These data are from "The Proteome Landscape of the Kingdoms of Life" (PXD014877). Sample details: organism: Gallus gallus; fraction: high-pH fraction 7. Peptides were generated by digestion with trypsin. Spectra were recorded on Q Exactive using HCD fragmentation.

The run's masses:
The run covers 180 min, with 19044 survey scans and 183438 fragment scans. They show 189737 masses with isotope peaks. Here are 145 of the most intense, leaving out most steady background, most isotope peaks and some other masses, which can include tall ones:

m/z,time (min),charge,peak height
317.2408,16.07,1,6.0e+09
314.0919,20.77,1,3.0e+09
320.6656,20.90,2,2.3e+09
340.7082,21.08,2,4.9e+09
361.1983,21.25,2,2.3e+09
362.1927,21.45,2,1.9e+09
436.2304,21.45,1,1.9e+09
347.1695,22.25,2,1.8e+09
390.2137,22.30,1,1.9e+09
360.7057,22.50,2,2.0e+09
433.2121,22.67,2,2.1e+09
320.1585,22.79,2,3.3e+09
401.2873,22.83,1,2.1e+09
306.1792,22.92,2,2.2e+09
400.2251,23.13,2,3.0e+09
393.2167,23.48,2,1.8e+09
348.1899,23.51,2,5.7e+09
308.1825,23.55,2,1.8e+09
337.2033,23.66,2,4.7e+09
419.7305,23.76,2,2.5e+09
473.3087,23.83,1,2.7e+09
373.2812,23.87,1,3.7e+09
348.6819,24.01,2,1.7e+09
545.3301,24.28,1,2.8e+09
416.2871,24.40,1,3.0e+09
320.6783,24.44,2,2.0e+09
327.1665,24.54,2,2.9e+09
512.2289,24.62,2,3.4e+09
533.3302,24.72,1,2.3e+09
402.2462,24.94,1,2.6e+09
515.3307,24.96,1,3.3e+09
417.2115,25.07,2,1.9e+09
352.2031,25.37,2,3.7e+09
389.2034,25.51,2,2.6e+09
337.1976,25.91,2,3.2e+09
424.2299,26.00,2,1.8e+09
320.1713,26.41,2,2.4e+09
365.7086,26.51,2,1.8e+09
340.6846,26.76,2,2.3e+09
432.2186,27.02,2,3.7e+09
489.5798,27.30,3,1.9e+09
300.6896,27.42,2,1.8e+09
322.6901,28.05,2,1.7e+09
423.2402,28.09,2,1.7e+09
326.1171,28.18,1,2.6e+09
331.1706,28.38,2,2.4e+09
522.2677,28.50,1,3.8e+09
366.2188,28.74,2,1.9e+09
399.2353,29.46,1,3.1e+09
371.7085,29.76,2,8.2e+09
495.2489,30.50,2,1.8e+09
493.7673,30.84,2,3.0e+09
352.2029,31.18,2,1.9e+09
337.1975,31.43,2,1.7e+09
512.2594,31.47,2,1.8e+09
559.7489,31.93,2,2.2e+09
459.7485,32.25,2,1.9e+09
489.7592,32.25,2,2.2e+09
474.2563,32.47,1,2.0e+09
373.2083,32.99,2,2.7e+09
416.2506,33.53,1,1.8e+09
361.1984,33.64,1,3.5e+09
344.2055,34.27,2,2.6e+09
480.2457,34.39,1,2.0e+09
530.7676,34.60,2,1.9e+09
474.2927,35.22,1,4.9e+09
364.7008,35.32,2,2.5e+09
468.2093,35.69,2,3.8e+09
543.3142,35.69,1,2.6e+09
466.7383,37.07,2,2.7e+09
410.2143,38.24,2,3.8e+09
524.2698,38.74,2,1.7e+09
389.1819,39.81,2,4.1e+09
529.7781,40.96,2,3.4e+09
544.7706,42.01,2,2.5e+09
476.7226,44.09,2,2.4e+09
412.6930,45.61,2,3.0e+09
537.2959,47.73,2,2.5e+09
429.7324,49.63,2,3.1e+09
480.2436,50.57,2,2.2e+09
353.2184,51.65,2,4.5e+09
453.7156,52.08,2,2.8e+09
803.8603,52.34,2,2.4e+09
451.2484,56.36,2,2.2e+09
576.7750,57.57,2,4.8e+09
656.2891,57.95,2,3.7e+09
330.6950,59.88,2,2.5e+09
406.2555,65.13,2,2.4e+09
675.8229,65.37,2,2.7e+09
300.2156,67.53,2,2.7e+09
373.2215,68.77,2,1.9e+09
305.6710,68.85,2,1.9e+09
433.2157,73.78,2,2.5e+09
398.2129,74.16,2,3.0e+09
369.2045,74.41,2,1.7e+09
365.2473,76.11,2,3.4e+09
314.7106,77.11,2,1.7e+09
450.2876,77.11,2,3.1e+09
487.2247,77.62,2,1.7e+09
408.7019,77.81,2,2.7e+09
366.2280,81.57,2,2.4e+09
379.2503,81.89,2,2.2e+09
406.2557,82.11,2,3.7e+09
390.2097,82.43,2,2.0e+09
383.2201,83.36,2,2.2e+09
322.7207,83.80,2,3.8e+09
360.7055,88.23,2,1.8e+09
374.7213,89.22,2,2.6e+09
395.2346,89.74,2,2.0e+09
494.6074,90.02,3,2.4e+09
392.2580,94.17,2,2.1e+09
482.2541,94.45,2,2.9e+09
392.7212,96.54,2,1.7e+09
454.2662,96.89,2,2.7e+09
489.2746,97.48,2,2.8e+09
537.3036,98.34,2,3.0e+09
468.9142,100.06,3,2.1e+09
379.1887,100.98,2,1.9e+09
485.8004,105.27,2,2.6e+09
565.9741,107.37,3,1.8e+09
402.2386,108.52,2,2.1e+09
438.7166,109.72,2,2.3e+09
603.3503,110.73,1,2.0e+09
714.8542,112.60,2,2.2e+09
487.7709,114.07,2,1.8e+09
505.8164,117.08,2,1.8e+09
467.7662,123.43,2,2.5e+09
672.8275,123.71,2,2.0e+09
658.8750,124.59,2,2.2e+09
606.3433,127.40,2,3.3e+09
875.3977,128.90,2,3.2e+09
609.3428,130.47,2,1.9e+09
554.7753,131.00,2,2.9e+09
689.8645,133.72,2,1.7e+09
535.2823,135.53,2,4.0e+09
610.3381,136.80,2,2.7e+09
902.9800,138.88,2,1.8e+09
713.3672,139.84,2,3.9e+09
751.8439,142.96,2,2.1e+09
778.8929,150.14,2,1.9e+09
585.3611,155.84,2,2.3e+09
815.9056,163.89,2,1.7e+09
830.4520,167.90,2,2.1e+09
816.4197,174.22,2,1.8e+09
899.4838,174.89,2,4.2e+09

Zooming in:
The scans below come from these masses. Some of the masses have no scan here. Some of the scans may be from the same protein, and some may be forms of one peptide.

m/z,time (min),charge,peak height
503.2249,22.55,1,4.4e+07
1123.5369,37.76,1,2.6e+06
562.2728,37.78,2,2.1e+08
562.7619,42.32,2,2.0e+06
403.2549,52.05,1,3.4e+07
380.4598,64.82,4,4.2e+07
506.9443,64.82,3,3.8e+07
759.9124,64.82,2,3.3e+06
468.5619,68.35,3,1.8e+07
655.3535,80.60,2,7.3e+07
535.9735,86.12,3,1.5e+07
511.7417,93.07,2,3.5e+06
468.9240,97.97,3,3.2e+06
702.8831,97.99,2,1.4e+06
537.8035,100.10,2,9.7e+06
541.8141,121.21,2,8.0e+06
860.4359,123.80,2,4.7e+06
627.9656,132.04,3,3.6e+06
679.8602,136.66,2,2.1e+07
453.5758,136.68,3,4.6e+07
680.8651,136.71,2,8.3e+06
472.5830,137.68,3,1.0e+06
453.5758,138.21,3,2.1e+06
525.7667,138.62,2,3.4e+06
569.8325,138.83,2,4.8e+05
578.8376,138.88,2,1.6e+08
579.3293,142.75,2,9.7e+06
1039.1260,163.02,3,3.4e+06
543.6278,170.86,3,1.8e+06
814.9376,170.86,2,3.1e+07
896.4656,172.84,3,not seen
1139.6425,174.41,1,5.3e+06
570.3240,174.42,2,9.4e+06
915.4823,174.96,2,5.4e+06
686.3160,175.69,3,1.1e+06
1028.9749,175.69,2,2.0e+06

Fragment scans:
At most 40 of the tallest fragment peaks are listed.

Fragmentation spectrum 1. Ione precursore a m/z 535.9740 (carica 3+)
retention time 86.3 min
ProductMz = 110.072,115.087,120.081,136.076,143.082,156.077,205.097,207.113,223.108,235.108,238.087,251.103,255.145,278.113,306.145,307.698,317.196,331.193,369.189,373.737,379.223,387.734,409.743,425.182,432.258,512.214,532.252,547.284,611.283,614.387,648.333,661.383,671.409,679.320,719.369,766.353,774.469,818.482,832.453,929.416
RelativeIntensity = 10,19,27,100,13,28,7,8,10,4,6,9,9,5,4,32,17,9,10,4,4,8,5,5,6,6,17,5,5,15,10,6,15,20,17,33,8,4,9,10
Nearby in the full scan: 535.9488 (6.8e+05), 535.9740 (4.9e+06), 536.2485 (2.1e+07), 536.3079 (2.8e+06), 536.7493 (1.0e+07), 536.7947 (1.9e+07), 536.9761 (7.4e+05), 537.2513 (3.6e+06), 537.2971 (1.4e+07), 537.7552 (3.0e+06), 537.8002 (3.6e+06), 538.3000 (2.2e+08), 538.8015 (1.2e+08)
Plausible peptides: {"HGK[+57.0215]APILIATDVASR": 0.25, "H[+57.0215]GKAPILIATDVASR": 0.10, "anything else": 0.65}
Protein: Probable ATP-dependent RNA helicase DDX5 (DDX5, A0A3S5ZPN3), if the peptide is right
Fragment assignments for the leading candidate: 110.072 H immonium | 331.193 b(6)^2 | 379.223 b(7)-17^2 | 387.734 b(7)^2 | 432.258 y(4) | 547.284 y(5) | 648.333 y(6) | 661.383 b(6) | 719.369 y(7) | 774.469 b(7) | 832.453 y(8)

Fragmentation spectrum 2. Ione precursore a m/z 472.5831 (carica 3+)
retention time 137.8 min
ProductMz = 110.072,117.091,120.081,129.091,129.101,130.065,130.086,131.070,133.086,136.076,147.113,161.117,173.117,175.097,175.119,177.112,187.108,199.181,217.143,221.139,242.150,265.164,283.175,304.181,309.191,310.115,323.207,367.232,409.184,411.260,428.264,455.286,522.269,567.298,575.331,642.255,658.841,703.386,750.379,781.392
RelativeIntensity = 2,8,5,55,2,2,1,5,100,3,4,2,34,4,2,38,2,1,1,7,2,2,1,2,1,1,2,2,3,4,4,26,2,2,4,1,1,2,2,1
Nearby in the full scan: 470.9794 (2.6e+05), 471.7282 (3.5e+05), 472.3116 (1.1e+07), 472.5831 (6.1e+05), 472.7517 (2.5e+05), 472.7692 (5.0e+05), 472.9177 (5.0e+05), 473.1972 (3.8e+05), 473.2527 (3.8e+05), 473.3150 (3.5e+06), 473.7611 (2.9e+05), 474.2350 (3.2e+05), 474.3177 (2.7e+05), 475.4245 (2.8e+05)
Plausible peptides: {"VDH[+57.0215]IIDVC[+57.0215]FLK": 0.35, "anything else": 0.65}
Protein: Cullin-4B (CUL4B, A0A8V0YLW8), if the peptide is right
Fragment assignments: 110.072 H immonium | 120.081 F immonium | 129.101 y(1)-18 | 130.086 y(1)-17 | 147.113 y(1) | 187.108 a(2) | 409.184 b(3) | 522.269 b(4) | 567.298 y(4) | 658.841 y(10)^2 | 750.379 b(6) | 781.392 y(6)

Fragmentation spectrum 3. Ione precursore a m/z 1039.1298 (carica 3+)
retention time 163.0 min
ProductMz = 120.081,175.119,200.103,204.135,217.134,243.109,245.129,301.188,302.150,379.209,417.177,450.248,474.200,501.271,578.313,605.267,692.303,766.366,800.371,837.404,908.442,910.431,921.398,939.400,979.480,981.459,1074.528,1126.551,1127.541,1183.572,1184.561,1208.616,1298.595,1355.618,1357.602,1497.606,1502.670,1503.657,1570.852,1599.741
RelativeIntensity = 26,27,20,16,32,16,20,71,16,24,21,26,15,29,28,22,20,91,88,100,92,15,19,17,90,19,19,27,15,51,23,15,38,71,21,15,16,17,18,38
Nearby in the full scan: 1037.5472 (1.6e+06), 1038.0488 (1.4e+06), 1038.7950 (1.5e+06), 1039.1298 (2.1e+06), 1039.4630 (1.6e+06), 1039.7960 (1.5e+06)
Plausible peptides: {"AQNGAYSTQSFSNGTPFGN[+0.9840]GFAAAGMQAGFR with an M+2 precursor": 0.90}
Protein: Probable ATP-dependent RNA helicase DDX5 (DDX5, A0A3S5ZPN3)
Fragment assignments: 120.081 F immonium | 175.119 y(1) | 200.103 b(2) | 217.134 internal-PF-28 | 243.109 internal-QN | 245.129 internal-PF | 302.150 internal-PFG | 379.209 y(3) | 417.177 internal-PFGN[+0.9840] | 450.248 y(4) | 474.200 internal-PFGN[+0.9840]G | 578.313 y(5) | 605.267 b(6) | 692.303 b(7) | 766.366 y(7) | 800.371 y(16)^2 | 837.404 y(8) | 908.442 y(9) | 921.398 b(9) | 979.480 y(10) | 1126.551 y(11) | 1183.572 y(12) | 1298.595 y(13) | 1355.618 y(14) | 1497.606 b(15)-17 | 1502.670 y(15) | 1599.741 y(16)

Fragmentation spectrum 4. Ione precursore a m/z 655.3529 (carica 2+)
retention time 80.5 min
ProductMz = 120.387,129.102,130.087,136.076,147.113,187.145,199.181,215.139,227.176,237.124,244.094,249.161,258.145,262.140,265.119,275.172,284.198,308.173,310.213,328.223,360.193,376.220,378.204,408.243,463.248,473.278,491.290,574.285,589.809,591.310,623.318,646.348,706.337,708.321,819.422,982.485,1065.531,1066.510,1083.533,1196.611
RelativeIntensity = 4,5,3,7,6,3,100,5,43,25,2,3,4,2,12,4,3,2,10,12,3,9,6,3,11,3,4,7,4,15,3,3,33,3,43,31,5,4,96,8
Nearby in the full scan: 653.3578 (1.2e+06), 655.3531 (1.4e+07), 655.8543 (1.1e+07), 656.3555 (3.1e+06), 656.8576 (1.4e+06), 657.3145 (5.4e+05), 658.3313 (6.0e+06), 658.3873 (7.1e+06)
Plausible peptides: {"IITYLDQSTQK": 0.99}
Protein: Cullin-4B (CUL4B, A0A8V0YLW8)
Fragment assignments: 129.102 y(1)-18 | 130.087 y(1)-17 | 136.076 Y immonium | 147.113 y(1) | 187.145 internal-IT-28 | 199.181 a(2) | 215.139 internal-IT | 227.176 b(2) | 237.124 internal-TY-28 | 244.094 internal-DQ | 258.145 y(2)-17 | 265.119 internal-TY | 275.172 y(2) | 310.213 b(3)-18 | 328.223 b(3) | 360.193 internal-ITY-18 | 376.220 y(3) | 378.204 internal-ITY | 463.248 y(4) | 473.278 b(4)-18 | 491.290 b(4) | 574.285 y(5)-17 | 589.809 y(10)-18^2 | 591.310 y(5) | 646.348 parent-18^2 | 706.337 y(6) | 819.422 y(7) | 982.485 y(8) | 1065.531 y(9)-18 | 1066.510 y(9)-17 | 1083.533 y(9) | 1196.611 y(10)

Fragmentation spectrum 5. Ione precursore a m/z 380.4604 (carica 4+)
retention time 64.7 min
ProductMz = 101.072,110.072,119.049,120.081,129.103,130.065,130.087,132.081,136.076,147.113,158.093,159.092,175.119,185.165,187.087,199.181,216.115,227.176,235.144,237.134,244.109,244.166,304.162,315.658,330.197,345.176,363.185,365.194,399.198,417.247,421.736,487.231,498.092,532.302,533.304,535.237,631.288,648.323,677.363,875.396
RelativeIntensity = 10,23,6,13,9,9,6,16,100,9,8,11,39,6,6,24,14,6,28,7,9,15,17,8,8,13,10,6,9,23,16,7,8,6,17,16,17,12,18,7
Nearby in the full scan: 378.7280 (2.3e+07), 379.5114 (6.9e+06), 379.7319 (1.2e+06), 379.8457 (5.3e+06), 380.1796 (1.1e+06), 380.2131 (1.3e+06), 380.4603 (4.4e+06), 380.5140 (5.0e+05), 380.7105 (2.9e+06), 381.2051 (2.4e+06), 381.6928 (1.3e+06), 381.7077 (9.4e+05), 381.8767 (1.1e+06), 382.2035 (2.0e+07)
Plausible peptides: {"IVHINHQPYLER": 0.80, "anything else": 0.20}
Protein: a variant or close relative of Probable ATP-dependent RNA helicase DDX5 (DDX5, A0A3S5ZPN3), if the peptide is right
Fragment assignments: 101.072 Q immonium | 110.072 H immonium | 136.076 Y immonium | 158.093 y(1)-17 | 175.119 y(1) | 185.165 a(2) | 237.134 internal-VH | 304.162 y(2) | 365.194 internal-HIN | 417.247 y(3) | 421.736 b(7)^2 | 677.363 y(5)

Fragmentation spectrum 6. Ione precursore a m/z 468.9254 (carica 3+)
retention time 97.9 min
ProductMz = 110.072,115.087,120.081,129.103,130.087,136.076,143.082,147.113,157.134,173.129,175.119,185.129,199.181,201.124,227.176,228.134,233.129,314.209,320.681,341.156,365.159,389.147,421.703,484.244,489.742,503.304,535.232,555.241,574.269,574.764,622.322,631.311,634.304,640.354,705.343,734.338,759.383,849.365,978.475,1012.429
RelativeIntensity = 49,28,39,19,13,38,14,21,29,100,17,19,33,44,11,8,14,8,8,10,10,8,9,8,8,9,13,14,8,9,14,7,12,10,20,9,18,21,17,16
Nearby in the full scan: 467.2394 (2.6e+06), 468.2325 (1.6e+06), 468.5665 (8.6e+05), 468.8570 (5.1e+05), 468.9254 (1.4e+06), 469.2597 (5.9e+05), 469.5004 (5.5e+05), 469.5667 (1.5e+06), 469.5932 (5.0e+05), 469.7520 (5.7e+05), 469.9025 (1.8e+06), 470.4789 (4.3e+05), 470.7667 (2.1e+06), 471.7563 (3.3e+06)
Plausible peptides: {"SLLISSVAVGHHAN": 0.99}
Protein: Cullin-4B (CUL4B, A0A8V0YLW8)
Fragment assignments: 110.072 H immonium | 173.129 a(2) | 201.124 b(2) | 228.134 internal-AVG | 314.209 b(3) | 341.156 y(3) | 489.742 y(10)^2 | 535.232 y(5) | 634.304 y(6) | 705.343 y(7) | 978.475 y(10)

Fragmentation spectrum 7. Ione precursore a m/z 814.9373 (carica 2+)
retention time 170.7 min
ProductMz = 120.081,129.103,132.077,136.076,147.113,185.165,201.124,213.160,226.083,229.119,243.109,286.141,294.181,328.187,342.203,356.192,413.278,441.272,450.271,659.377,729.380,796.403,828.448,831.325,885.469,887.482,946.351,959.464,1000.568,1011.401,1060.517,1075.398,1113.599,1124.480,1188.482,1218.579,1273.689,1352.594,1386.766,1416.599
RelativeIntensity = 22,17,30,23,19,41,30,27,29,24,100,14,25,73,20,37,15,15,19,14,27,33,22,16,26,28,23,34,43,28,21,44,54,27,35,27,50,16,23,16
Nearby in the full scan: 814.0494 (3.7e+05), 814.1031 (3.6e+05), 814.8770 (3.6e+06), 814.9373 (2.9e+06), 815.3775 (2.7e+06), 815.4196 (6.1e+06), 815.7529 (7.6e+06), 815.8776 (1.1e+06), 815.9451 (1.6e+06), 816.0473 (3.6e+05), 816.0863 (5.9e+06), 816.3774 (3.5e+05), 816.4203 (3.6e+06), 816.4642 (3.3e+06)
Plausible peptides: {"NQIC[+57.0215]ILDIDIQGVK": 0.90}
Protein: Guanylate kinase 1 (A0A8V1ACL2)
Fragment assignments: 129.103 y(1)-18 | 147.113 y(1) | 226.083 b(2)-17 | 243.109 b(2) | 342.203 internal-ILD | 356.192 b(3) | 659.377 y(6) | 887.482 y(8) | 1000.568 y(9) | 1273.689 y(11) | 1386.766 y(12)
Apparently also in the isolation window: KEDVGTVVGIDLGTTYSC[+57.0215]VGVFK, charge 3, m/z 815.42; its peaks: 294.181 y(2) | 450.271 y(4) | 729.380 b(7) | 796.403 y(7) | 828.448 b(8) | 885.469 b(9) | 959.464 y(8) | 1060.517 y(9) | 1218.579 y(11)

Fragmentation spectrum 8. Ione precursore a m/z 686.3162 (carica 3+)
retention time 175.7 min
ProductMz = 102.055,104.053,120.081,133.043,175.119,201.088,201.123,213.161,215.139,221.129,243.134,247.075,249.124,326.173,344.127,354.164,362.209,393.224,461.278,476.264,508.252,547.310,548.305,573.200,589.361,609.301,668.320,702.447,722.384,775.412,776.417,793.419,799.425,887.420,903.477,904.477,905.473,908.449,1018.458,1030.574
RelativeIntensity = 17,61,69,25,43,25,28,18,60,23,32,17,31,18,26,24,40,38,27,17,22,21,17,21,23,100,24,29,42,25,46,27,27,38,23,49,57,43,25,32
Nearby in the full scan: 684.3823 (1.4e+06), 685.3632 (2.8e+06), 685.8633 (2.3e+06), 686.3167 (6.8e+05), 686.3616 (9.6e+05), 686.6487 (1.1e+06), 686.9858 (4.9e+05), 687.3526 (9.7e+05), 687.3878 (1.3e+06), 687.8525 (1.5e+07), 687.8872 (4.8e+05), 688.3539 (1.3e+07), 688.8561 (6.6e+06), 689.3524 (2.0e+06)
Plausible peptides: {"FPDLVADEMMDAITDFAR": 0.99}
Protein: Poly [ADP-ribose] polymerase (A0A8V0ZUP5)
Fragment assignments: 102.055 E immonium | 104.053 M immonium | 120.081 F immonium | 175.119 y(1) | 213.161 internal-LV | 215.139 internal-IT | 247.075 internal-MD | 326.173 internal-PDL | 393.224 y(3) | 508.252 y(4) | 609.301 y(5) | 722.384 y(6) | 775.412 y(7)-18 | 793.419 y(7) | 887.420 b(8) | 908.449 y(8) | 1018.458 b(9)

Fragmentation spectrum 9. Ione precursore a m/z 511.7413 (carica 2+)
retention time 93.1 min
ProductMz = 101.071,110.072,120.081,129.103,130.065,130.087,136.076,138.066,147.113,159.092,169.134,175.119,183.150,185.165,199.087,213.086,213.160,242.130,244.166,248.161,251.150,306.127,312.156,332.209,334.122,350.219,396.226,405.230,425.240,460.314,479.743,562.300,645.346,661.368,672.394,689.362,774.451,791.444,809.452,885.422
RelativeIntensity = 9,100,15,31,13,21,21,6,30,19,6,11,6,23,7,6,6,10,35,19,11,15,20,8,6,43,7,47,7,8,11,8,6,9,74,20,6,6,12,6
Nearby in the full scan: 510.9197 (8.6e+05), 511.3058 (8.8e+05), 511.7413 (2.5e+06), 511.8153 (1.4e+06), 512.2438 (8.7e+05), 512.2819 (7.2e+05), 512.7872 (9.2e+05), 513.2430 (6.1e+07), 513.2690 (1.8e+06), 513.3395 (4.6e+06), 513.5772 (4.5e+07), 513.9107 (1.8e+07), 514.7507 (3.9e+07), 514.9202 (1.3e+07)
Plausible peptides: {"M[+15.9949]WSATWPK": 0.55, "anything else": 0.45}
Protein: Probable ATP-dependent RNA helicase DDX5 (DDX5, A0A3S5ZPN3) (or a close relative), if the peptide is right
Fragment assignments: 129.103 y(1)-18 | 130.087 y(1)-17 | 147.113 y(1) | 159.092 W immonium | 244.166 y(2) | 306.127 a(2) | 334.122 b(2) | 479.743 parent-64^2 | 689.362 y(6)

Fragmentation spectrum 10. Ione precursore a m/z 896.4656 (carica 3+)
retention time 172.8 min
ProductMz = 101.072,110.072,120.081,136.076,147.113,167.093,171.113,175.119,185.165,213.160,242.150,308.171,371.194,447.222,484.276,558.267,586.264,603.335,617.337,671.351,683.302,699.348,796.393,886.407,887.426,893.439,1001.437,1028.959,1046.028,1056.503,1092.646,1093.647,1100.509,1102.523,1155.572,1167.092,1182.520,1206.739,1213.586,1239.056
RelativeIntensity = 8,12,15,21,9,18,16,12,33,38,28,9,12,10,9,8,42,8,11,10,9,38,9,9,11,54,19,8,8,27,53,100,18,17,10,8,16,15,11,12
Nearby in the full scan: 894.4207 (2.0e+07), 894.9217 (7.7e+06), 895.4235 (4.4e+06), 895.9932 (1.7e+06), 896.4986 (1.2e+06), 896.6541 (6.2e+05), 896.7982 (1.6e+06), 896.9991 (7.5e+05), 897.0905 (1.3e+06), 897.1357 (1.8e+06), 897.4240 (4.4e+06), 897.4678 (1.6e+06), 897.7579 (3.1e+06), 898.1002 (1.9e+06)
Plausible peptides: {"IGALELSANHNILQIVDVC[+57.0215]HDVEK": 0.90}
Protein: Probable ATP-dependent RNA helicase DDX5 (DDX5, A0A3S5ZPN3)
Fragment assignments: 101.072 Q immonium | 110.072 H immonium | 147.113 y(1) | 171.113 b(2) | 242.150 b(3) | 371.194 internal-GALE | 484.276 b(5) | 617.337 b(12)^2 | 886.407 y(7) | 1001.437 y(8) | 1046.028 y(18)^2 | 1100.509 y(9) | 1167.092 y(20)^2 | 1213.586 y(10)

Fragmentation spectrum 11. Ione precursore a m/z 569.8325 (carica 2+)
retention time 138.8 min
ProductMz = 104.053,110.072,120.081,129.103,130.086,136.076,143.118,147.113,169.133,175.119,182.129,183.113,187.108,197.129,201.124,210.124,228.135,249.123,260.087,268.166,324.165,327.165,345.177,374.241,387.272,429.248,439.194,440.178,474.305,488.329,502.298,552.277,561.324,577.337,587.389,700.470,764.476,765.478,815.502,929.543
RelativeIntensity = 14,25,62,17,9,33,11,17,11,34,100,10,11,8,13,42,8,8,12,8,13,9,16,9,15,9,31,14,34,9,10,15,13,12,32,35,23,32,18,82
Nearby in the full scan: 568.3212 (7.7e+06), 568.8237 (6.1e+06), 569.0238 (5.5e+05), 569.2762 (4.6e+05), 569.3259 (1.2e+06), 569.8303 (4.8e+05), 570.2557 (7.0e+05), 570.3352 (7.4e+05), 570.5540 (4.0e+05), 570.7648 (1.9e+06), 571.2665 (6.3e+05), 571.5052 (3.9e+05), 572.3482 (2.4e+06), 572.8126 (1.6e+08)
Plausible peptides: not identified

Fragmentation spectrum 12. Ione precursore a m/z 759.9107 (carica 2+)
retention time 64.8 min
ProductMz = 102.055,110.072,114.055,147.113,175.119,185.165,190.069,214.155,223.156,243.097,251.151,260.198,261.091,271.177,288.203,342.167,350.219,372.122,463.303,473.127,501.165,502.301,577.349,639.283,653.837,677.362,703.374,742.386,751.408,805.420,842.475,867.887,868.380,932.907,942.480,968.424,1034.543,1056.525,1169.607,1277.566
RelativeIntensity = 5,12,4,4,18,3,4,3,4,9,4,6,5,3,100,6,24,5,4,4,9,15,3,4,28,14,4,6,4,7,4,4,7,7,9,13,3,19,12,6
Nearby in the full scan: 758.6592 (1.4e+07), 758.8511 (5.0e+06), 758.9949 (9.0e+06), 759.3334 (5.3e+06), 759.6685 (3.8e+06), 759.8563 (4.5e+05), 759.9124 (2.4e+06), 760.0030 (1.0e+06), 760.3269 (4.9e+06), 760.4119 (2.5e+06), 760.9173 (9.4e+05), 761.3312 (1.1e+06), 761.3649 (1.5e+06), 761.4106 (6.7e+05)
Plausible peptides: {"IVHINHQPYLER": 0.99}
Protein: a variant or close relative of Probable ATP-dependent RNA helicase DDX5 (DDX5, A0A3S5ZPN3)
Fragment assignments: 102.055 E immonium | 110.072 H immonium | 175.119 y(1) | 185.165 a(2) | 223.156 internal-HI-28 | 251.151 internal-HI | 350.219 b(3) | 463.303 b(4) | 577.349 b(5) | 653.837 y(10)^2 | 677.362 y(5) | 703.374 y(11)^2 | 805.420 y(6) | 942.480 y(7) | 1056.525 y(8) | 1169.607 y(9)

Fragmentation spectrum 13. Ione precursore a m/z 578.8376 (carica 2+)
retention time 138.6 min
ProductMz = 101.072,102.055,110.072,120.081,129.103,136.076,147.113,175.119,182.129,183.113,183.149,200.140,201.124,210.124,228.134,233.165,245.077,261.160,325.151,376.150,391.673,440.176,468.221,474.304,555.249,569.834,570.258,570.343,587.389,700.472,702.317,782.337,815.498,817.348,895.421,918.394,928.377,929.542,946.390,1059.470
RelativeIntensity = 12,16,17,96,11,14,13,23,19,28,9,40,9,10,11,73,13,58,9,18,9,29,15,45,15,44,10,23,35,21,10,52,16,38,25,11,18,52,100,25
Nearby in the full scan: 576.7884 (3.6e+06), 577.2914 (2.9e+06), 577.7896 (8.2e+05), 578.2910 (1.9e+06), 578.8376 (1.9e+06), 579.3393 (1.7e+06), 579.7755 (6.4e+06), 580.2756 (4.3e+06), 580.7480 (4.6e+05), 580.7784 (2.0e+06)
Plausible peptides: {"QVNDLISVLR": 0.99}
Protein: Probable ATP-dependent RNA helicase DDX5 (DDX5, A0A3S5ZPN3)
Fragment assignments: 101.072 a(1) | 175.119 y(1) | 200.140 a(2) | 210.124 b(2)-18 | 228.134 b(2) | 325.151 b(3)-17 | 440.176 b(4)-17 | 474.304 y(4) | 569.834 parent-18^2 | 587.389 y(5) | 700.472 y(6) | 815.498 y(7) | 929.542 y(8)

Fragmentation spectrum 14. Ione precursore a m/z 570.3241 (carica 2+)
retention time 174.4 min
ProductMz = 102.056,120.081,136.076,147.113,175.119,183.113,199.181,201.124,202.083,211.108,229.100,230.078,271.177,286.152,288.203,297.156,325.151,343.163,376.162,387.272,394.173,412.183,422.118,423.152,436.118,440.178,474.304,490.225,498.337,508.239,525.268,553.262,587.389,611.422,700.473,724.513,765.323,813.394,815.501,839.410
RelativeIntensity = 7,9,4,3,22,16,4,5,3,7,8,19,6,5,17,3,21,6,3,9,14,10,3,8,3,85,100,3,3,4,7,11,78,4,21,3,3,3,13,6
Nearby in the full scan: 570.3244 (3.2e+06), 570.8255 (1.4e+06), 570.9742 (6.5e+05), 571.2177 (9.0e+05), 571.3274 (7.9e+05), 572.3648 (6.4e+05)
Relative to scan 13, the neutral mass is about 17.03 Da lighter. Shared peaks include that scan's y(1), y(4), y(5), y(6) and y(7). Moved by the same mass: scan 13's b(2) to 211.108.
Plausible peptides: {"[-17.0265]-QVNDLISVLR": 0.99}
Protein: Probable ATP-dependent RNA helicase DDX5 (DDX5, A0A3S5ZPN3)
Fragment assignments: 175.119 y(1) | 183.113 a(2) | 201.124 internal-IS | 202.083 internal-ND-28 | 211.108 b(2) | 230.078 internal-ND | 271.177 y(2)-17 | 288.203 y(2) | 297.156 a(3) | 325.151 b(3) | 343.163 internal-NDL | 387.272 y(3) | 412.183 a(4) | 423.152 b(4)-17 | 440.178 b(4) | 474.304 y(4) | 525.268 a(5) | 553.262 b(5) | 587.389 y(5) | 700.473 y(6) | 815.501 y(7)

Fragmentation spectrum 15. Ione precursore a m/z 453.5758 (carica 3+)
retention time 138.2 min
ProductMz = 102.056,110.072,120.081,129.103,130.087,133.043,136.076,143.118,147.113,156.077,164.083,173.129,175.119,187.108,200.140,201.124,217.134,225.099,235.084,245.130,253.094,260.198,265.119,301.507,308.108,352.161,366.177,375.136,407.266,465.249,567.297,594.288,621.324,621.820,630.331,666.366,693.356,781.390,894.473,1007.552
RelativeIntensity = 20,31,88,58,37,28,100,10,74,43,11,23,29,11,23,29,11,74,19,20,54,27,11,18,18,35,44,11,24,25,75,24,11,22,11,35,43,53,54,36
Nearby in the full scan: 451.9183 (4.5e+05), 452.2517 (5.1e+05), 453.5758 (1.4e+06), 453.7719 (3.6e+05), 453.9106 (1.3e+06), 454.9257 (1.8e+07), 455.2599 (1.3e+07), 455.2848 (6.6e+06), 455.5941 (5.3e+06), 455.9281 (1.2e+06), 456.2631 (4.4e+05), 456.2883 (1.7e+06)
Plausible peptides: {"VDHIIDVC[+57.0215]FLK": 0.99}
Protein: Cullin-4B (CUL4B, A0A8V0YLW8)
Fragment assignments: 110.072 H immonium | 120.081 F immonium | 129.103 y(1)-18 | 130.087 y(1)-17 | 133.043 C(cam) immonium | 147.113 y(1) | 187.108 a(2) | 225.099 internal-DH-28 | 253.094 internal-DH | 260.198 y(2) | 308.108 internal-C[+57.0215]F | 352.161 b(3) | 366.177 internal-DHI | 375.136 internal-DVC[+57.0215] | 407.266 y(3) | 465.249 b(4) | 567.297 y(4) | 621.324 y(10)-18^2 | 621.820 y(10)-17^2 | 630.331 y(10)^2 | 666.366 y(5) | 693.356 b(6) | 781.390 y(6) | 894.473 y(7) | 1007.552 y(8)

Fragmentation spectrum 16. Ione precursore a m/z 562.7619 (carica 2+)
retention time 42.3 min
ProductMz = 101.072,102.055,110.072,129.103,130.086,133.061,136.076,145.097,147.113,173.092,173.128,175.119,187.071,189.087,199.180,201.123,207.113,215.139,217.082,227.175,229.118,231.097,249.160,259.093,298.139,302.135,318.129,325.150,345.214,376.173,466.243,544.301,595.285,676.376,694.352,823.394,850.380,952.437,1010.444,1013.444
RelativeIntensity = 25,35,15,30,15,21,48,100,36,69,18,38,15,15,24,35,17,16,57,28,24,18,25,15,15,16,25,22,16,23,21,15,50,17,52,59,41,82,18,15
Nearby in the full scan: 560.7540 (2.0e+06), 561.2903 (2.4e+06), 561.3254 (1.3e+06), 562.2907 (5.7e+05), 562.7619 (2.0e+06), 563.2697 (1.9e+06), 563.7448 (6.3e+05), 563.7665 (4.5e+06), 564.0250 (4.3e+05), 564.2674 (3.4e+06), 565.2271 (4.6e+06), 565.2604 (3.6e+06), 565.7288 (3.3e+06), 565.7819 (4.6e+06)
Plausible peptides: {"TAQ[+0.9840]EVEQYR": 0.99}
Protein: Probable ATP-dependent RNA helicase DDX5 (DDX5, A0A3S5ZPN3)
Fragment assignments: 101.072 Q immonium | 102.055 E immonium | 136.076 Y immonium | 145.097 a(2) | 173.092 b(2) | 175.119 y(1) | 201.123 internal-EV-28 | 229.118 internal-EV | 231.097 internal-Q[+0.9840]E-28 | 259.093 internal-Q[+0.9840]E | 302.135 b(3) | 466.243 y(3) | 595.285 y(4) | 694.352 y(5) | 823.394 y(6) | 952.437 y(7)

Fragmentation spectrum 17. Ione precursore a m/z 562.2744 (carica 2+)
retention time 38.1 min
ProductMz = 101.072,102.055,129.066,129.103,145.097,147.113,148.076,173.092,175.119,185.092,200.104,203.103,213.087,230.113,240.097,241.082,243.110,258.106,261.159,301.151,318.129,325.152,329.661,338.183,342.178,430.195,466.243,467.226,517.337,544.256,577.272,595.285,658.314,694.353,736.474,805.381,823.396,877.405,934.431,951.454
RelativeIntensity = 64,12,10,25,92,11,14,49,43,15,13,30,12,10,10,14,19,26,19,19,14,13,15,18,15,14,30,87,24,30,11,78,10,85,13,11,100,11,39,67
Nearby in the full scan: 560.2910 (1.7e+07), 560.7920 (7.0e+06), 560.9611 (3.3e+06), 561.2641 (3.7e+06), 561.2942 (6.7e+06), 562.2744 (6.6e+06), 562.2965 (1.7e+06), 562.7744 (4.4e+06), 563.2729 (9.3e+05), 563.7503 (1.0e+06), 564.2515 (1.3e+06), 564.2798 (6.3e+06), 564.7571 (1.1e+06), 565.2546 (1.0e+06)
Against scan 16, the neutral mass is about 0.97 Da lighter. Recurring here: that scan's b(2), y(1), y(3), y(4), y(5) and y(6). Moved by the same mass: scan 16's b(3) to 301.151, y(7) to 951.454.
Plausible peptides: {"TAQEVEQYR": 0.99}
Protein: Probable ATP-dependent RNA helicase DDX5 (DDX5, A0A3S5ZPN3)
Fragment assignments: 101.072 Q immonium | 102.055 E immonium | 145.097 a(2) | 173.092 b(2) | 175.119 y(1) | 200.104 internal-AQ | 230.113 internal-QE-28 | 240.097 internal-QE-18 | 258.106 internal-QE | 301.151 b(3) | 338.183 y(2) | 430.195 b(4) | 466.243 y(3) | 467.226 y(7)-18^2 | 577.272 y(4)-18 | 595.285 y(4) | 694.353 y(5) | 805.381 y(6)-18 | 823.396 y(6) | 934.431 y(7)-17 | 951.454 y(7)

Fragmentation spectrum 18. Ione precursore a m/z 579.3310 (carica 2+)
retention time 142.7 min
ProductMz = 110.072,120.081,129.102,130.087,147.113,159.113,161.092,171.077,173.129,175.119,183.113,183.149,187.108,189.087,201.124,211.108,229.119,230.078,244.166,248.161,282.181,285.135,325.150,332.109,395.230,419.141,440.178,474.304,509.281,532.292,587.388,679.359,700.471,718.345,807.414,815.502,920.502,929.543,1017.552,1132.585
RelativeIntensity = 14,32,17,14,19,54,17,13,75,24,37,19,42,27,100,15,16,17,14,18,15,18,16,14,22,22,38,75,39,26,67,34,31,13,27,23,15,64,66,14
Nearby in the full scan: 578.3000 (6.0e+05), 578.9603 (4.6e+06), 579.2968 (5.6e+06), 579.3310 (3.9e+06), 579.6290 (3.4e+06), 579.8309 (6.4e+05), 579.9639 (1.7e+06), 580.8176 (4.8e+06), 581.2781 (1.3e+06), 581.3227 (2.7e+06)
Against scan 13, the neutral mass is about 0.99 Da heavier. The peaks in common include that scan's y(1), y(4), y(5), y(6), y(7) and y(8). Moved by the same mass: scan 13's b(2) to 229.119.
Plausible peptides: {"Q[+0.9840]VNDLISVLR": 0.99}
Protein: Probable ATP-dependent RNA helicase DDX5 (DDX5, A0A3S5ZPN3)
Fragment assignments: 175.119 y(1) | 201.124 a(2) | 211.108 b(2)-18 | 229.119 b(2) | 325.150 b(3)-18 | 440.178 b(4)-18 | 474.304 y(4) | 587.388 y(5) | 700.471 y(6) | 815.502 y(7) | 929.543 y(8)

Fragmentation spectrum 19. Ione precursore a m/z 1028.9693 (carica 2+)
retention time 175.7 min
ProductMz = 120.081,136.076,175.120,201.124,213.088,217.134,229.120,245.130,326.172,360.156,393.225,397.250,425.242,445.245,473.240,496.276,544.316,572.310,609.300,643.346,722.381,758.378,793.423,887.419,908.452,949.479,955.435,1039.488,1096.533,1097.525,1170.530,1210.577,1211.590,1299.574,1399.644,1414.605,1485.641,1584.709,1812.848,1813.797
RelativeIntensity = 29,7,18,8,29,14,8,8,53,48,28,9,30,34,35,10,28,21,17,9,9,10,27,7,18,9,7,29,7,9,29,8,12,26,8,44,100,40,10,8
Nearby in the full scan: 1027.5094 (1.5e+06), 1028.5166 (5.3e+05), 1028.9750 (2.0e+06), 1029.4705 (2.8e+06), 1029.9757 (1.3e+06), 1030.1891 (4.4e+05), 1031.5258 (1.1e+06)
The same neutral mass as scan 8, in a different charge state and at about the same time. The peaks in common include scan 8's b(8), y(1), y(3), y(5), y(6), y(7) and y(8).
Plausible peptides: {"FPDLVADEMMDAITDFAR": 0.99}
Protein: Poly [ADP-ribose] polymerase (A0A8V0ZUP5)
Fragment assignments: 120.081 F immonium | 175.120 y(1) | 201.124 internal-DL-28 | 213.088 internal-PD | 217.134 a(2) | 229.120 internal-DL | 245.130 b(2) | 326.172 internal-PDL | 360.156 b(3) | 393.225 y(3) | 425.242 internal-PDLV | 445.245 a(4) | 473.240 b(4) | 496.276 internal-PDLVA | 544.316 a(5) | 572.310 b(5) | 609.300 y(5) | 643.346 b(6) | 722.381 y(6) | 758.378 b(7) | 793.423 y(7) | 887.419 b(8) | 908.452 y(8) | 955.435 y(17)^2 | 1039.488 y(9) | 1170.530 y(10) | 1299.574 y(11) | 1414.605 y(12) | 1485.641 y(13) | 1584.709 y(14)

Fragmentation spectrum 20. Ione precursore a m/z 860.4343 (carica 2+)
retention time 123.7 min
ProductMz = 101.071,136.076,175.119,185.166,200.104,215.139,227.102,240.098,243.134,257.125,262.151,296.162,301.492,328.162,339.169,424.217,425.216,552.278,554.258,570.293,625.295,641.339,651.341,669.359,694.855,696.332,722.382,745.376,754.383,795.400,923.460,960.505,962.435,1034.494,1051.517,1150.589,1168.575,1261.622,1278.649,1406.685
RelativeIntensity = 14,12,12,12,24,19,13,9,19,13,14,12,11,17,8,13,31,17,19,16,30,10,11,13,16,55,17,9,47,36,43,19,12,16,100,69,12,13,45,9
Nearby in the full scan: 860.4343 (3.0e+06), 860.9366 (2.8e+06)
Plausible peptides: {"ELAQQVQQVAAEYSR": 0.99}
Protein: Probable ATP-dependent RNA helicase DDX5 (DDX5, A0A3S5ZPN3)
Fragment assignments: 101.071 Q immonium | 136.076 Y immonium | 175.119 y(1) | 200.104 internal-AQ | 215.139 a(2) | 243.134 b(2) | 257.125 internal-QQ | 262.151 y(2) | 296.162 b(3)-18 | 328.162 internal-AQQ | 424.217 b(4)-18 | 425.216 y(3) | 552.278 b(5)-18 | 554.258 y(4) | 570.293 b(5) | 625.295 y(5) | 651.341 b(6)-18 | 669.359 b(6) | 694.855 y(12)-18^2 | 696.332 y(6) | 795.400 y(7) | 923.460 y(8) | 1034.494 y(9)-17 | 1051.517 y(9) | 1150.589 y(10) | 1261.622 y(11)-17 | 1278.649 y(11)

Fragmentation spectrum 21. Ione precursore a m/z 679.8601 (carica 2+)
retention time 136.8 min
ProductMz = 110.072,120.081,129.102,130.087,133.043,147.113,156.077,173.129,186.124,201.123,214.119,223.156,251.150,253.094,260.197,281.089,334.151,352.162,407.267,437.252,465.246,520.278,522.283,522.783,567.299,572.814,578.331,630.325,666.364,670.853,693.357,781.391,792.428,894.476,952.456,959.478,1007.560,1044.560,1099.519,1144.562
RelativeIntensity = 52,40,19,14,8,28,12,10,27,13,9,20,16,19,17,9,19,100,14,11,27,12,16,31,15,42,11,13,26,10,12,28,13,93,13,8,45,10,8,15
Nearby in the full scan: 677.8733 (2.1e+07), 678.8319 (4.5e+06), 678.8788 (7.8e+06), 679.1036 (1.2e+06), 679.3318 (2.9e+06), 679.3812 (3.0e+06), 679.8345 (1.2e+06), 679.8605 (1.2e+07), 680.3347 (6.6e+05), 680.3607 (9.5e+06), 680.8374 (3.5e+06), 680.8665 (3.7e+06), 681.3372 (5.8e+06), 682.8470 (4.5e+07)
Same neutral mass as scan 15, in a different charge state. Shared peaks include that scan's y(2), y(3), y(4), y(5), y(6), y(7), y(8) and y(10)^2.
Plausible peptides: {"VDHIIDVC[+57.0215]FLK": 0.99}
Protein: Cullin-4B (CUL4B, A0A8V0YLW8)
Fragment assignments: 110.072 H immonium | 120.081 F immonium | 129.102 y(1)-18 | 130.087 y(1)-17 | 133.043 C(cam) immonium | 147.113 y(1) | 223.156 internal-HI-28 | 251.150 internal-HI | 253.094 internal-DH | 260.197 y(2) | 334.151 b(3)-18 | 352.162 b(3) | 407.267 y(3) | 437.252 a(4) | 465.246 b(4) | 567.299 y(4) | 572.814 y(9)^2 | 578.331 b(5) | 630.325 y(10)^2 | 666.364 y(5) | 670.853 parent-18^2 | 693.357 b(6) | 781.391 y(6) | 792.428 b(7) | 894.476 y(7) | 952.456 b(8) | 1007.560 y(8) | 1099.519 b(9)

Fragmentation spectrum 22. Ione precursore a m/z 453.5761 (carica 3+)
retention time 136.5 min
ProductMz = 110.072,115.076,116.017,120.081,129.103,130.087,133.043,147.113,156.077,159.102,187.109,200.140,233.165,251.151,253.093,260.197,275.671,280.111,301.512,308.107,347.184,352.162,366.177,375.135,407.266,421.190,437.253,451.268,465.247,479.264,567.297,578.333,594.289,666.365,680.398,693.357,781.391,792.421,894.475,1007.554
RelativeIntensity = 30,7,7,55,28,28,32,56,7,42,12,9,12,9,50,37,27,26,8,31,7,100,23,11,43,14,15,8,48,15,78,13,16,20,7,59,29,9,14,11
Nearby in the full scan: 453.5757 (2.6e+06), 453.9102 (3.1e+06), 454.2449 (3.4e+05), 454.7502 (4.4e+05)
The same neutral mass as scan 21, at another charge and at about the same time. Recurring here: scan 21's y(1), y(2), y(3), y(4), y(5), y(6), y(7) and y(8).
Plausible peptides: {"VDHIIDVC[+57.0215]FLK": 0.99}
Protein: Cullin-4B (CUL4B, A0A8V0YLW8)
Fragment assignments: 110.072 H immonium | 120.081 F immonium | 129.103 y(1)-18 | 130.087 y(1)-17 | 133.043 C(cam) immonium | 147.113 y(1) | 187.109 a(2) | 251.151 internal-HI | 253.093 internal-DH | 260.197 y(2) | 280.111 internal-C[+57.0215]F-28 | 308.107 internal-C[+57.0215]F | 347.184 b(6)^2 | 352.162 b(3) | 366.177 internal-DHI | 375.135 internal-DVC[+57.0215] | 407.266 y(3) | 421.190 internal-C[+57.0215]FL | 437.253 a(4) | 465.247 b(4) | 479.264 internal-DHII | 567.297 y(4) | 578.333 b(5) | 666.365 y(5) | 693.357 b(6) | 781.391 y(6) | 792.421 b(7) | 894.475 y(7) | 1007.554 y(8)

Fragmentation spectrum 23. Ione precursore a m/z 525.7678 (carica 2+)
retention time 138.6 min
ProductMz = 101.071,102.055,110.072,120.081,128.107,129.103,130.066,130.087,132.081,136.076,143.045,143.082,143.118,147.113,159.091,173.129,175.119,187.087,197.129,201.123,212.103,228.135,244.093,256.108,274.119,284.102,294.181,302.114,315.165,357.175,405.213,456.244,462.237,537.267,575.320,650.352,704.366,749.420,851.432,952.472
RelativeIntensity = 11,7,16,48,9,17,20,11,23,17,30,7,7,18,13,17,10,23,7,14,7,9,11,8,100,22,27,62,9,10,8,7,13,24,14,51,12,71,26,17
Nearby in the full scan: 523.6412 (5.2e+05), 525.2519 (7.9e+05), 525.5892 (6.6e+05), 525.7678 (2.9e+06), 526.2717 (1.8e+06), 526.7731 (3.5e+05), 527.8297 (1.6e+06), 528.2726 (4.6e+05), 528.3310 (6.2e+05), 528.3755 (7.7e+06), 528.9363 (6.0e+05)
Plausible peptides: {"DWVLNEFK": 0.90}
Protein: Probable ATP-dependent RNA helicase DDX5 (DDX5, A0A3S5ZPN3)
Fragment assignments: 102.055 E immonium | 120.081 F immonium | 129.103 y(1)-18 | 130.087 y(1)-17 | 147.113 y(1) | 159.091 W immonium | 228.135 internal-LN | 244.093 internal-NE | 274.119 a(2) | 284.102 b(2)-18 | 294.181 y(2) | 302.114 b(2) | 357.175 internal-LNE | 405.213 y(3)-18 | 456.244 internal-VLNE | 537.267 y(4) | 650.352 y(5) | 749.420 y(6)

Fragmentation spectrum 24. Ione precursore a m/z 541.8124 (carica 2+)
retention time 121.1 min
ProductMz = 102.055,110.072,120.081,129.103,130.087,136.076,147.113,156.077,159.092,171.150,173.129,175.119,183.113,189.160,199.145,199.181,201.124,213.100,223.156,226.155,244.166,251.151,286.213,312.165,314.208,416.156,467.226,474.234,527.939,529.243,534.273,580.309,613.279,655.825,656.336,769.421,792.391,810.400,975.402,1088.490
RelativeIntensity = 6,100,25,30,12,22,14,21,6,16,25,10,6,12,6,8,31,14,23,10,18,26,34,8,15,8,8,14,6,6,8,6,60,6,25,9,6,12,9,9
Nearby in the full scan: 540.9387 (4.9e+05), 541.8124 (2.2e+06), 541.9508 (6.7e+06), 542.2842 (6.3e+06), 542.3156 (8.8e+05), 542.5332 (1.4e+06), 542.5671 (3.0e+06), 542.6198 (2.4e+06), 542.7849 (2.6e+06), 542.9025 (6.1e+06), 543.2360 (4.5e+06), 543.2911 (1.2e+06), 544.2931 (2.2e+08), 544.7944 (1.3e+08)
Relative to scan 6, the neutral mass is about 322.14 Da lighter. Recurring here: scan 6's b(2) and b(3). Shifted by that mass: scan 6's y(6) to 312.165 (y(3) here), y(10) to 656.336 (y(7) here).
Plausible peptides: {"SLLISSVAVGH": 0.99}
Protein: Cullin-4B (CUL4B, A0A8V0YLW8)
Fragment assignments: 110.072 H immonium | 156.077 y(1) | 173.129 a(2) | 183.113 b(2)-18 | 201.124 b(2) | 213.100 y(2) | 286.213 a(3) | 312.165 y(3) | 314.208 b(3) | 656.336 y(7) | 769.421 y(8)

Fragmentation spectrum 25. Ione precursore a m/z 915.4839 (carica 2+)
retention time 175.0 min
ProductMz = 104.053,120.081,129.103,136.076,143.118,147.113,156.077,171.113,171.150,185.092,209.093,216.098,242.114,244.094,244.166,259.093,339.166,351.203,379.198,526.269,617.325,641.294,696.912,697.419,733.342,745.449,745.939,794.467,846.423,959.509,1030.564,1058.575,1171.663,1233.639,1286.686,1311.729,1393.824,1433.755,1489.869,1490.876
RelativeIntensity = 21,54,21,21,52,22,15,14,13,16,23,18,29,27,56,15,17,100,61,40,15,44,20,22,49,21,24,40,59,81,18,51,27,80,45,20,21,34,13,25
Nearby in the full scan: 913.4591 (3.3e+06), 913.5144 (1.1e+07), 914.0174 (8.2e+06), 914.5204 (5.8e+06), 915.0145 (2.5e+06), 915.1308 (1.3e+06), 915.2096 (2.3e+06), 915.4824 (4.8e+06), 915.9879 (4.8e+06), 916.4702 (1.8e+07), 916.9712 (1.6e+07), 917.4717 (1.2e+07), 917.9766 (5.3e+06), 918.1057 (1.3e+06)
Plausible peptides: {"EPGLFDLVIINDDLEK": 0.99}
Protein: Guanylate kinase 1 (A0A8V1ACL2)
Fragment assignments: 120.081 F immonium | 129.103 y(1)-18 | 143.118 internal-GL-28 | 147.113 y(1) | 171.113 internal-GL | 209.093 b(2)-18 | 379.198 b(4)-18 | 526.269 b(5)-18 | 641.294 b(6)-18 | 733.342 y(6) | 846.423 y(7) | 959.509 y(8) | 1058.575 y(9) | 1171.663 y(10) | 1286.686 y(11) | 1433.755 y(12)

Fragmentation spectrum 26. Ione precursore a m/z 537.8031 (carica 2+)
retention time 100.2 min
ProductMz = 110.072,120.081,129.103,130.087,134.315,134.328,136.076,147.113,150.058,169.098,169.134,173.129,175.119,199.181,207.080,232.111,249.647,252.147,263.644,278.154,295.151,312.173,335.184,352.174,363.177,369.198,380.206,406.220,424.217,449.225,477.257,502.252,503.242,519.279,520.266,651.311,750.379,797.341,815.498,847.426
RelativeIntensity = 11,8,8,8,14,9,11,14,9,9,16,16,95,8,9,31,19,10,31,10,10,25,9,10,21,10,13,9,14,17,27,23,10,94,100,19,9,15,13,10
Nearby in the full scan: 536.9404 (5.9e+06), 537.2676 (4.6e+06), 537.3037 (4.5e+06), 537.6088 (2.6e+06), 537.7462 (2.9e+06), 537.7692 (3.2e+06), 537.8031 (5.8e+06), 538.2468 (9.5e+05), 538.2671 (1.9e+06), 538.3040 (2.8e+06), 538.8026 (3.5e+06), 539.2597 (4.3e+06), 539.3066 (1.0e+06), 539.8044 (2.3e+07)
Plausible peptides: {"C[+57.0215]VNAIVSAIK": 0.60, "anything else": 0.40}
Protein: Poly [ADP-ribose] polymerase (A0A8V0ZUP5), if the peptide is right
Fragment assignments: 129.103 y(1)-18 | 130.087 y(1)-17 | 147.113 y(1) | 232.111 a(2) | 815.498 y(8)

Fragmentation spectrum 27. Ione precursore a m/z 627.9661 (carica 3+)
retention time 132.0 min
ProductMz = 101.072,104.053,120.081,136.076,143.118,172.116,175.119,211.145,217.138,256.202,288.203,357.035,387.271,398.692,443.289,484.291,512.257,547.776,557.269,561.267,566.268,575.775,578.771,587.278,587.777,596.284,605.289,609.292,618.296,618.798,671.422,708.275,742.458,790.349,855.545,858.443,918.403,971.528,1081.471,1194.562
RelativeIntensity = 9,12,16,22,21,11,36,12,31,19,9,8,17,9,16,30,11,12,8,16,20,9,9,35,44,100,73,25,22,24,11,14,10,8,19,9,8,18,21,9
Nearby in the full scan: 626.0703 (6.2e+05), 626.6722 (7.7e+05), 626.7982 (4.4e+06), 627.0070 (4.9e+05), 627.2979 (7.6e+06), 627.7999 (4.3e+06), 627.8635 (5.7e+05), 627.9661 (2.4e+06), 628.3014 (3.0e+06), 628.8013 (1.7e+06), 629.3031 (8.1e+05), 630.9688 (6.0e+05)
Plausible peptides: {"MLSDLQIYQDSFEHR": 0.85, "anything else": 0.15}
Protein: Cullin-4B (CUL4B, A0A8V0YLW8)
Fragment assignments: 101.072 Q immonium | 104.053 M immonium | 120.081 F immonium | 136.076 Y immonium | 175.119 y(1) | 217.138 a(2) | 790.349 y(6) | 918.403 y(7) | 1081.471 y(8) | 1194.562 y(9)

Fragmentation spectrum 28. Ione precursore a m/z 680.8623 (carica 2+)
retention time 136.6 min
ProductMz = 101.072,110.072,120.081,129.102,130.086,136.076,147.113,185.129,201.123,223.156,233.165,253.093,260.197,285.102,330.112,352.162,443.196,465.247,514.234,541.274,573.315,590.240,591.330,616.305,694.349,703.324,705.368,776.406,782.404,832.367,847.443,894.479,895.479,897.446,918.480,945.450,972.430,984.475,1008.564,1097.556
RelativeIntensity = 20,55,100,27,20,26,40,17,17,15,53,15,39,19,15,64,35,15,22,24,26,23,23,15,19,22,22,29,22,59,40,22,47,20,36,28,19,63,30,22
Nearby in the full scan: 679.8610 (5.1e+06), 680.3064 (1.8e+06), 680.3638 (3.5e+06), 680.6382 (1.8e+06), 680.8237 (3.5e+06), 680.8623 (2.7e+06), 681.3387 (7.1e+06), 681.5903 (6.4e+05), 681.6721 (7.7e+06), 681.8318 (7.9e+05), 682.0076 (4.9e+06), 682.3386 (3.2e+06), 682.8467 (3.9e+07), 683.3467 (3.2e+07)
Plausible peptides: {"VDHIIDVC[+57.0215]FLK with an M+2 precursor": 0.70, "anything else": 0.30}
Protein: Cullin-4B (CUL4B, A0A8V0YLW8), if the peptide is right
Fragment assignments: 110.072 H immonium | 120.081 F immonium | 129.102 y(1)-18 | 130.086 y(1)-17 | 147.113 y(1) | 260.197 y(2) | 352.162 b(3) | 465.247 b(4) | 894.479 y(7) | 895.479 y(7) isotope

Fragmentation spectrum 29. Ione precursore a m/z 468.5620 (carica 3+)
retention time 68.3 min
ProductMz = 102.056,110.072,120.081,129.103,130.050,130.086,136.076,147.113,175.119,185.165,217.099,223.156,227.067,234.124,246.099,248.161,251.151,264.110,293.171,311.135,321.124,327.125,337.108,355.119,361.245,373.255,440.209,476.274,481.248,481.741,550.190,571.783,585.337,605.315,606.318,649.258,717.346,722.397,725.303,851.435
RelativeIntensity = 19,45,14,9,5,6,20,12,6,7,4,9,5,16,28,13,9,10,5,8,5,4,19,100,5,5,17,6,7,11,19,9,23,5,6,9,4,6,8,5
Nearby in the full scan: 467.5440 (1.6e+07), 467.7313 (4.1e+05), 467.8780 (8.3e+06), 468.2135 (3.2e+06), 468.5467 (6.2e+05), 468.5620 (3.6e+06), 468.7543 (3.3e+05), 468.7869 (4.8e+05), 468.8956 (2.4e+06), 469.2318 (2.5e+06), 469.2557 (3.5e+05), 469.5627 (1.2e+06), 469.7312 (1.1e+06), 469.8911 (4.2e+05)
Plausible peptides: {"NFYQEHPDVVR": 0.99}
Protein: Probable ATP-dependent RNA helicase DDX5 (DDX5, A0A3S5ZPN3)
Fragment assignments: 102.056 E immonium | 110.072 H immonium | 120.081 F immonium | 136.076 Y immonium | 175.119 y(1) | 234.124 a(2) | 293.171 y(5)^2 | 373.255 y(3) | 481.248 y(8)-18^2 | 481.741 y(8)-17^2 | 571.783 y(9)^2 | 585.337 y(5) | 722.397 y(6) | 851.435 y(7)

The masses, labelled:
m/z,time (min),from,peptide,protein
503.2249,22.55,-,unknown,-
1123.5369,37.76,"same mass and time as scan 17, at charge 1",TAQEVEQYR,DDX5
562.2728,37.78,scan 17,TAQEVEQYR,DDX5
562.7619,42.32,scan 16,TAQ[+0.9840]EVEQYR,DDX5
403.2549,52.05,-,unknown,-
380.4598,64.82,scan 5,IVHINHQPYLER (uncertain),"a variant or close relative of DDX5, if the peptide is right"
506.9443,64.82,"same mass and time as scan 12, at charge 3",IVHINHQPYLER,a variant or close relative of DDX5
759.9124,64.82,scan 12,IVHINHQPYLER,a variant or close relative of DDX5
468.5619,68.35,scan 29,NFYQEHPDVVR,DDX5
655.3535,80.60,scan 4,IITYLDQSTQK,CUL4B
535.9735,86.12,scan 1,HGK[+57.0215]APILIATDVASR (only a guess),"DDX5, if the peptide is right"
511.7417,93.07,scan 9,M[+15.9949]WSATWPK (uncertain),"DDX5 (or a close relative), if the peptide is right"
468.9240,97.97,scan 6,SLLISSVAVGHHAN,CUL4B
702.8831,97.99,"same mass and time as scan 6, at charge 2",SLLISSVAVGHHAN,CUL4B
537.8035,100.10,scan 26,C[+57.0215]VNAIVSAIK (uncertain),"Poly [ADP-ribose] polymerase (A0A8V0ZUP5), if the peptide is right"
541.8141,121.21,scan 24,SLLISSVAVGH,CUL4B
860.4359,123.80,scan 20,ELAQQVQQVAAEYSR,DDX5
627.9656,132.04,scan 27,MLSDLQIYQDSFEHR,CUL4B
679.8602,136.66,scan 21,VDHIIDVC[+57.0215]FLK,CUL4B
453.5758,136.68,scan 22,VDHIIDVC[+57.0215]FLK,CUL4B
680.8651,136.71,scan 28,VDHIIDVC[+57.0215]FLK with an M+2 precursor (uncertain),"CUL4B, if the peptide is right"
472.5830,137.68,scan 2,VDH[+57.0215]IIDVC[+57.0215]FLK (only a guess),"CUL4B, if the peptide is right"
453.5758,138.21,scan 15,VDHIIDVC[+57.0215]FLK,CUL4B
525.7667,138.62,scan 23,DWVLNEFK,DDX5
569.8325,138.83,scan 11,unknown,-
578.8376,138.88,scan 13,QVNDLISVLR,DDX5
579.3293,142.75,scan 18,Q[+0.9840]VNDLISVLR,DDX5
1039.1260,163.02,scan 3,AQNGAYSTQSFSNGTPFGN[+0.9840]GFAAAGMQAGFR with an M+2 precursor,DDX5
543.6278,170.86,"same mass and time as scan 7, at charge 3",NQIC[+57.0215]ILDIDIQGVK,Guanylate kinase 1 (A0A8V1ACL2)
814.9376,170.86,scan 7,NQIC[+57.0215]ILDIDIQGVK,Guanylate kinase 1 (A0A8V1ACL2)
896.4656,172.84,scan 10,IGALELSANHNILQIVDVC[+57.0215]HDVEK,DDX5
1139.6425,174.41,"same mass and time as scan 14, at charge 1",[-17.0265]-QVNDLISVLR,DDX5
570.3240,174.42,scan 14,[-17.0265]-QVNDLISVLR,DDX5
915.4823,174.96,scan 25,EPGLFDLVIINDDLEK,Guanylate kinase 1 (A0A8V1ACL2)
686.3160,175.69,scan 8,FPDLVADEMMDAITDFAR,Poly [ADP-ribose] polymerase (A0A8V0ZUP5)
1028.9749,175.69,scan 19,FPDLVADEMMDAITDFAR,Poly [ADP-ribose] polymerase (A0A8V0ZUP5)

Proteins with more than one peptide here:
- Scans 3, 10, 12, 13, 14, 16, 17, 18, 20, 23 and 29: 8 peptides of Probable ATP-dependent RNA helicase DDX5 (DDX5, A0A3S5ZPN3) or of its close relatives. Scans 1, 5 and 9 may belong here too.
- Scans 4, 6, 15, 21, 22, 24 and 27: 5 peptides of Cullin-4B (CUL4B, A0A8V0YLW8). These scans cover residues 131-144, 311-325, 365-375 and 463-473 of its 850 residues. Scans 2 and 28 may belong here too.
- Scans 7 and 25: 2 peptides of Guanylate kinase 1 (A0A8V1ACL2). These scans cover residues 85-98 and 151-166 of its 188 residues.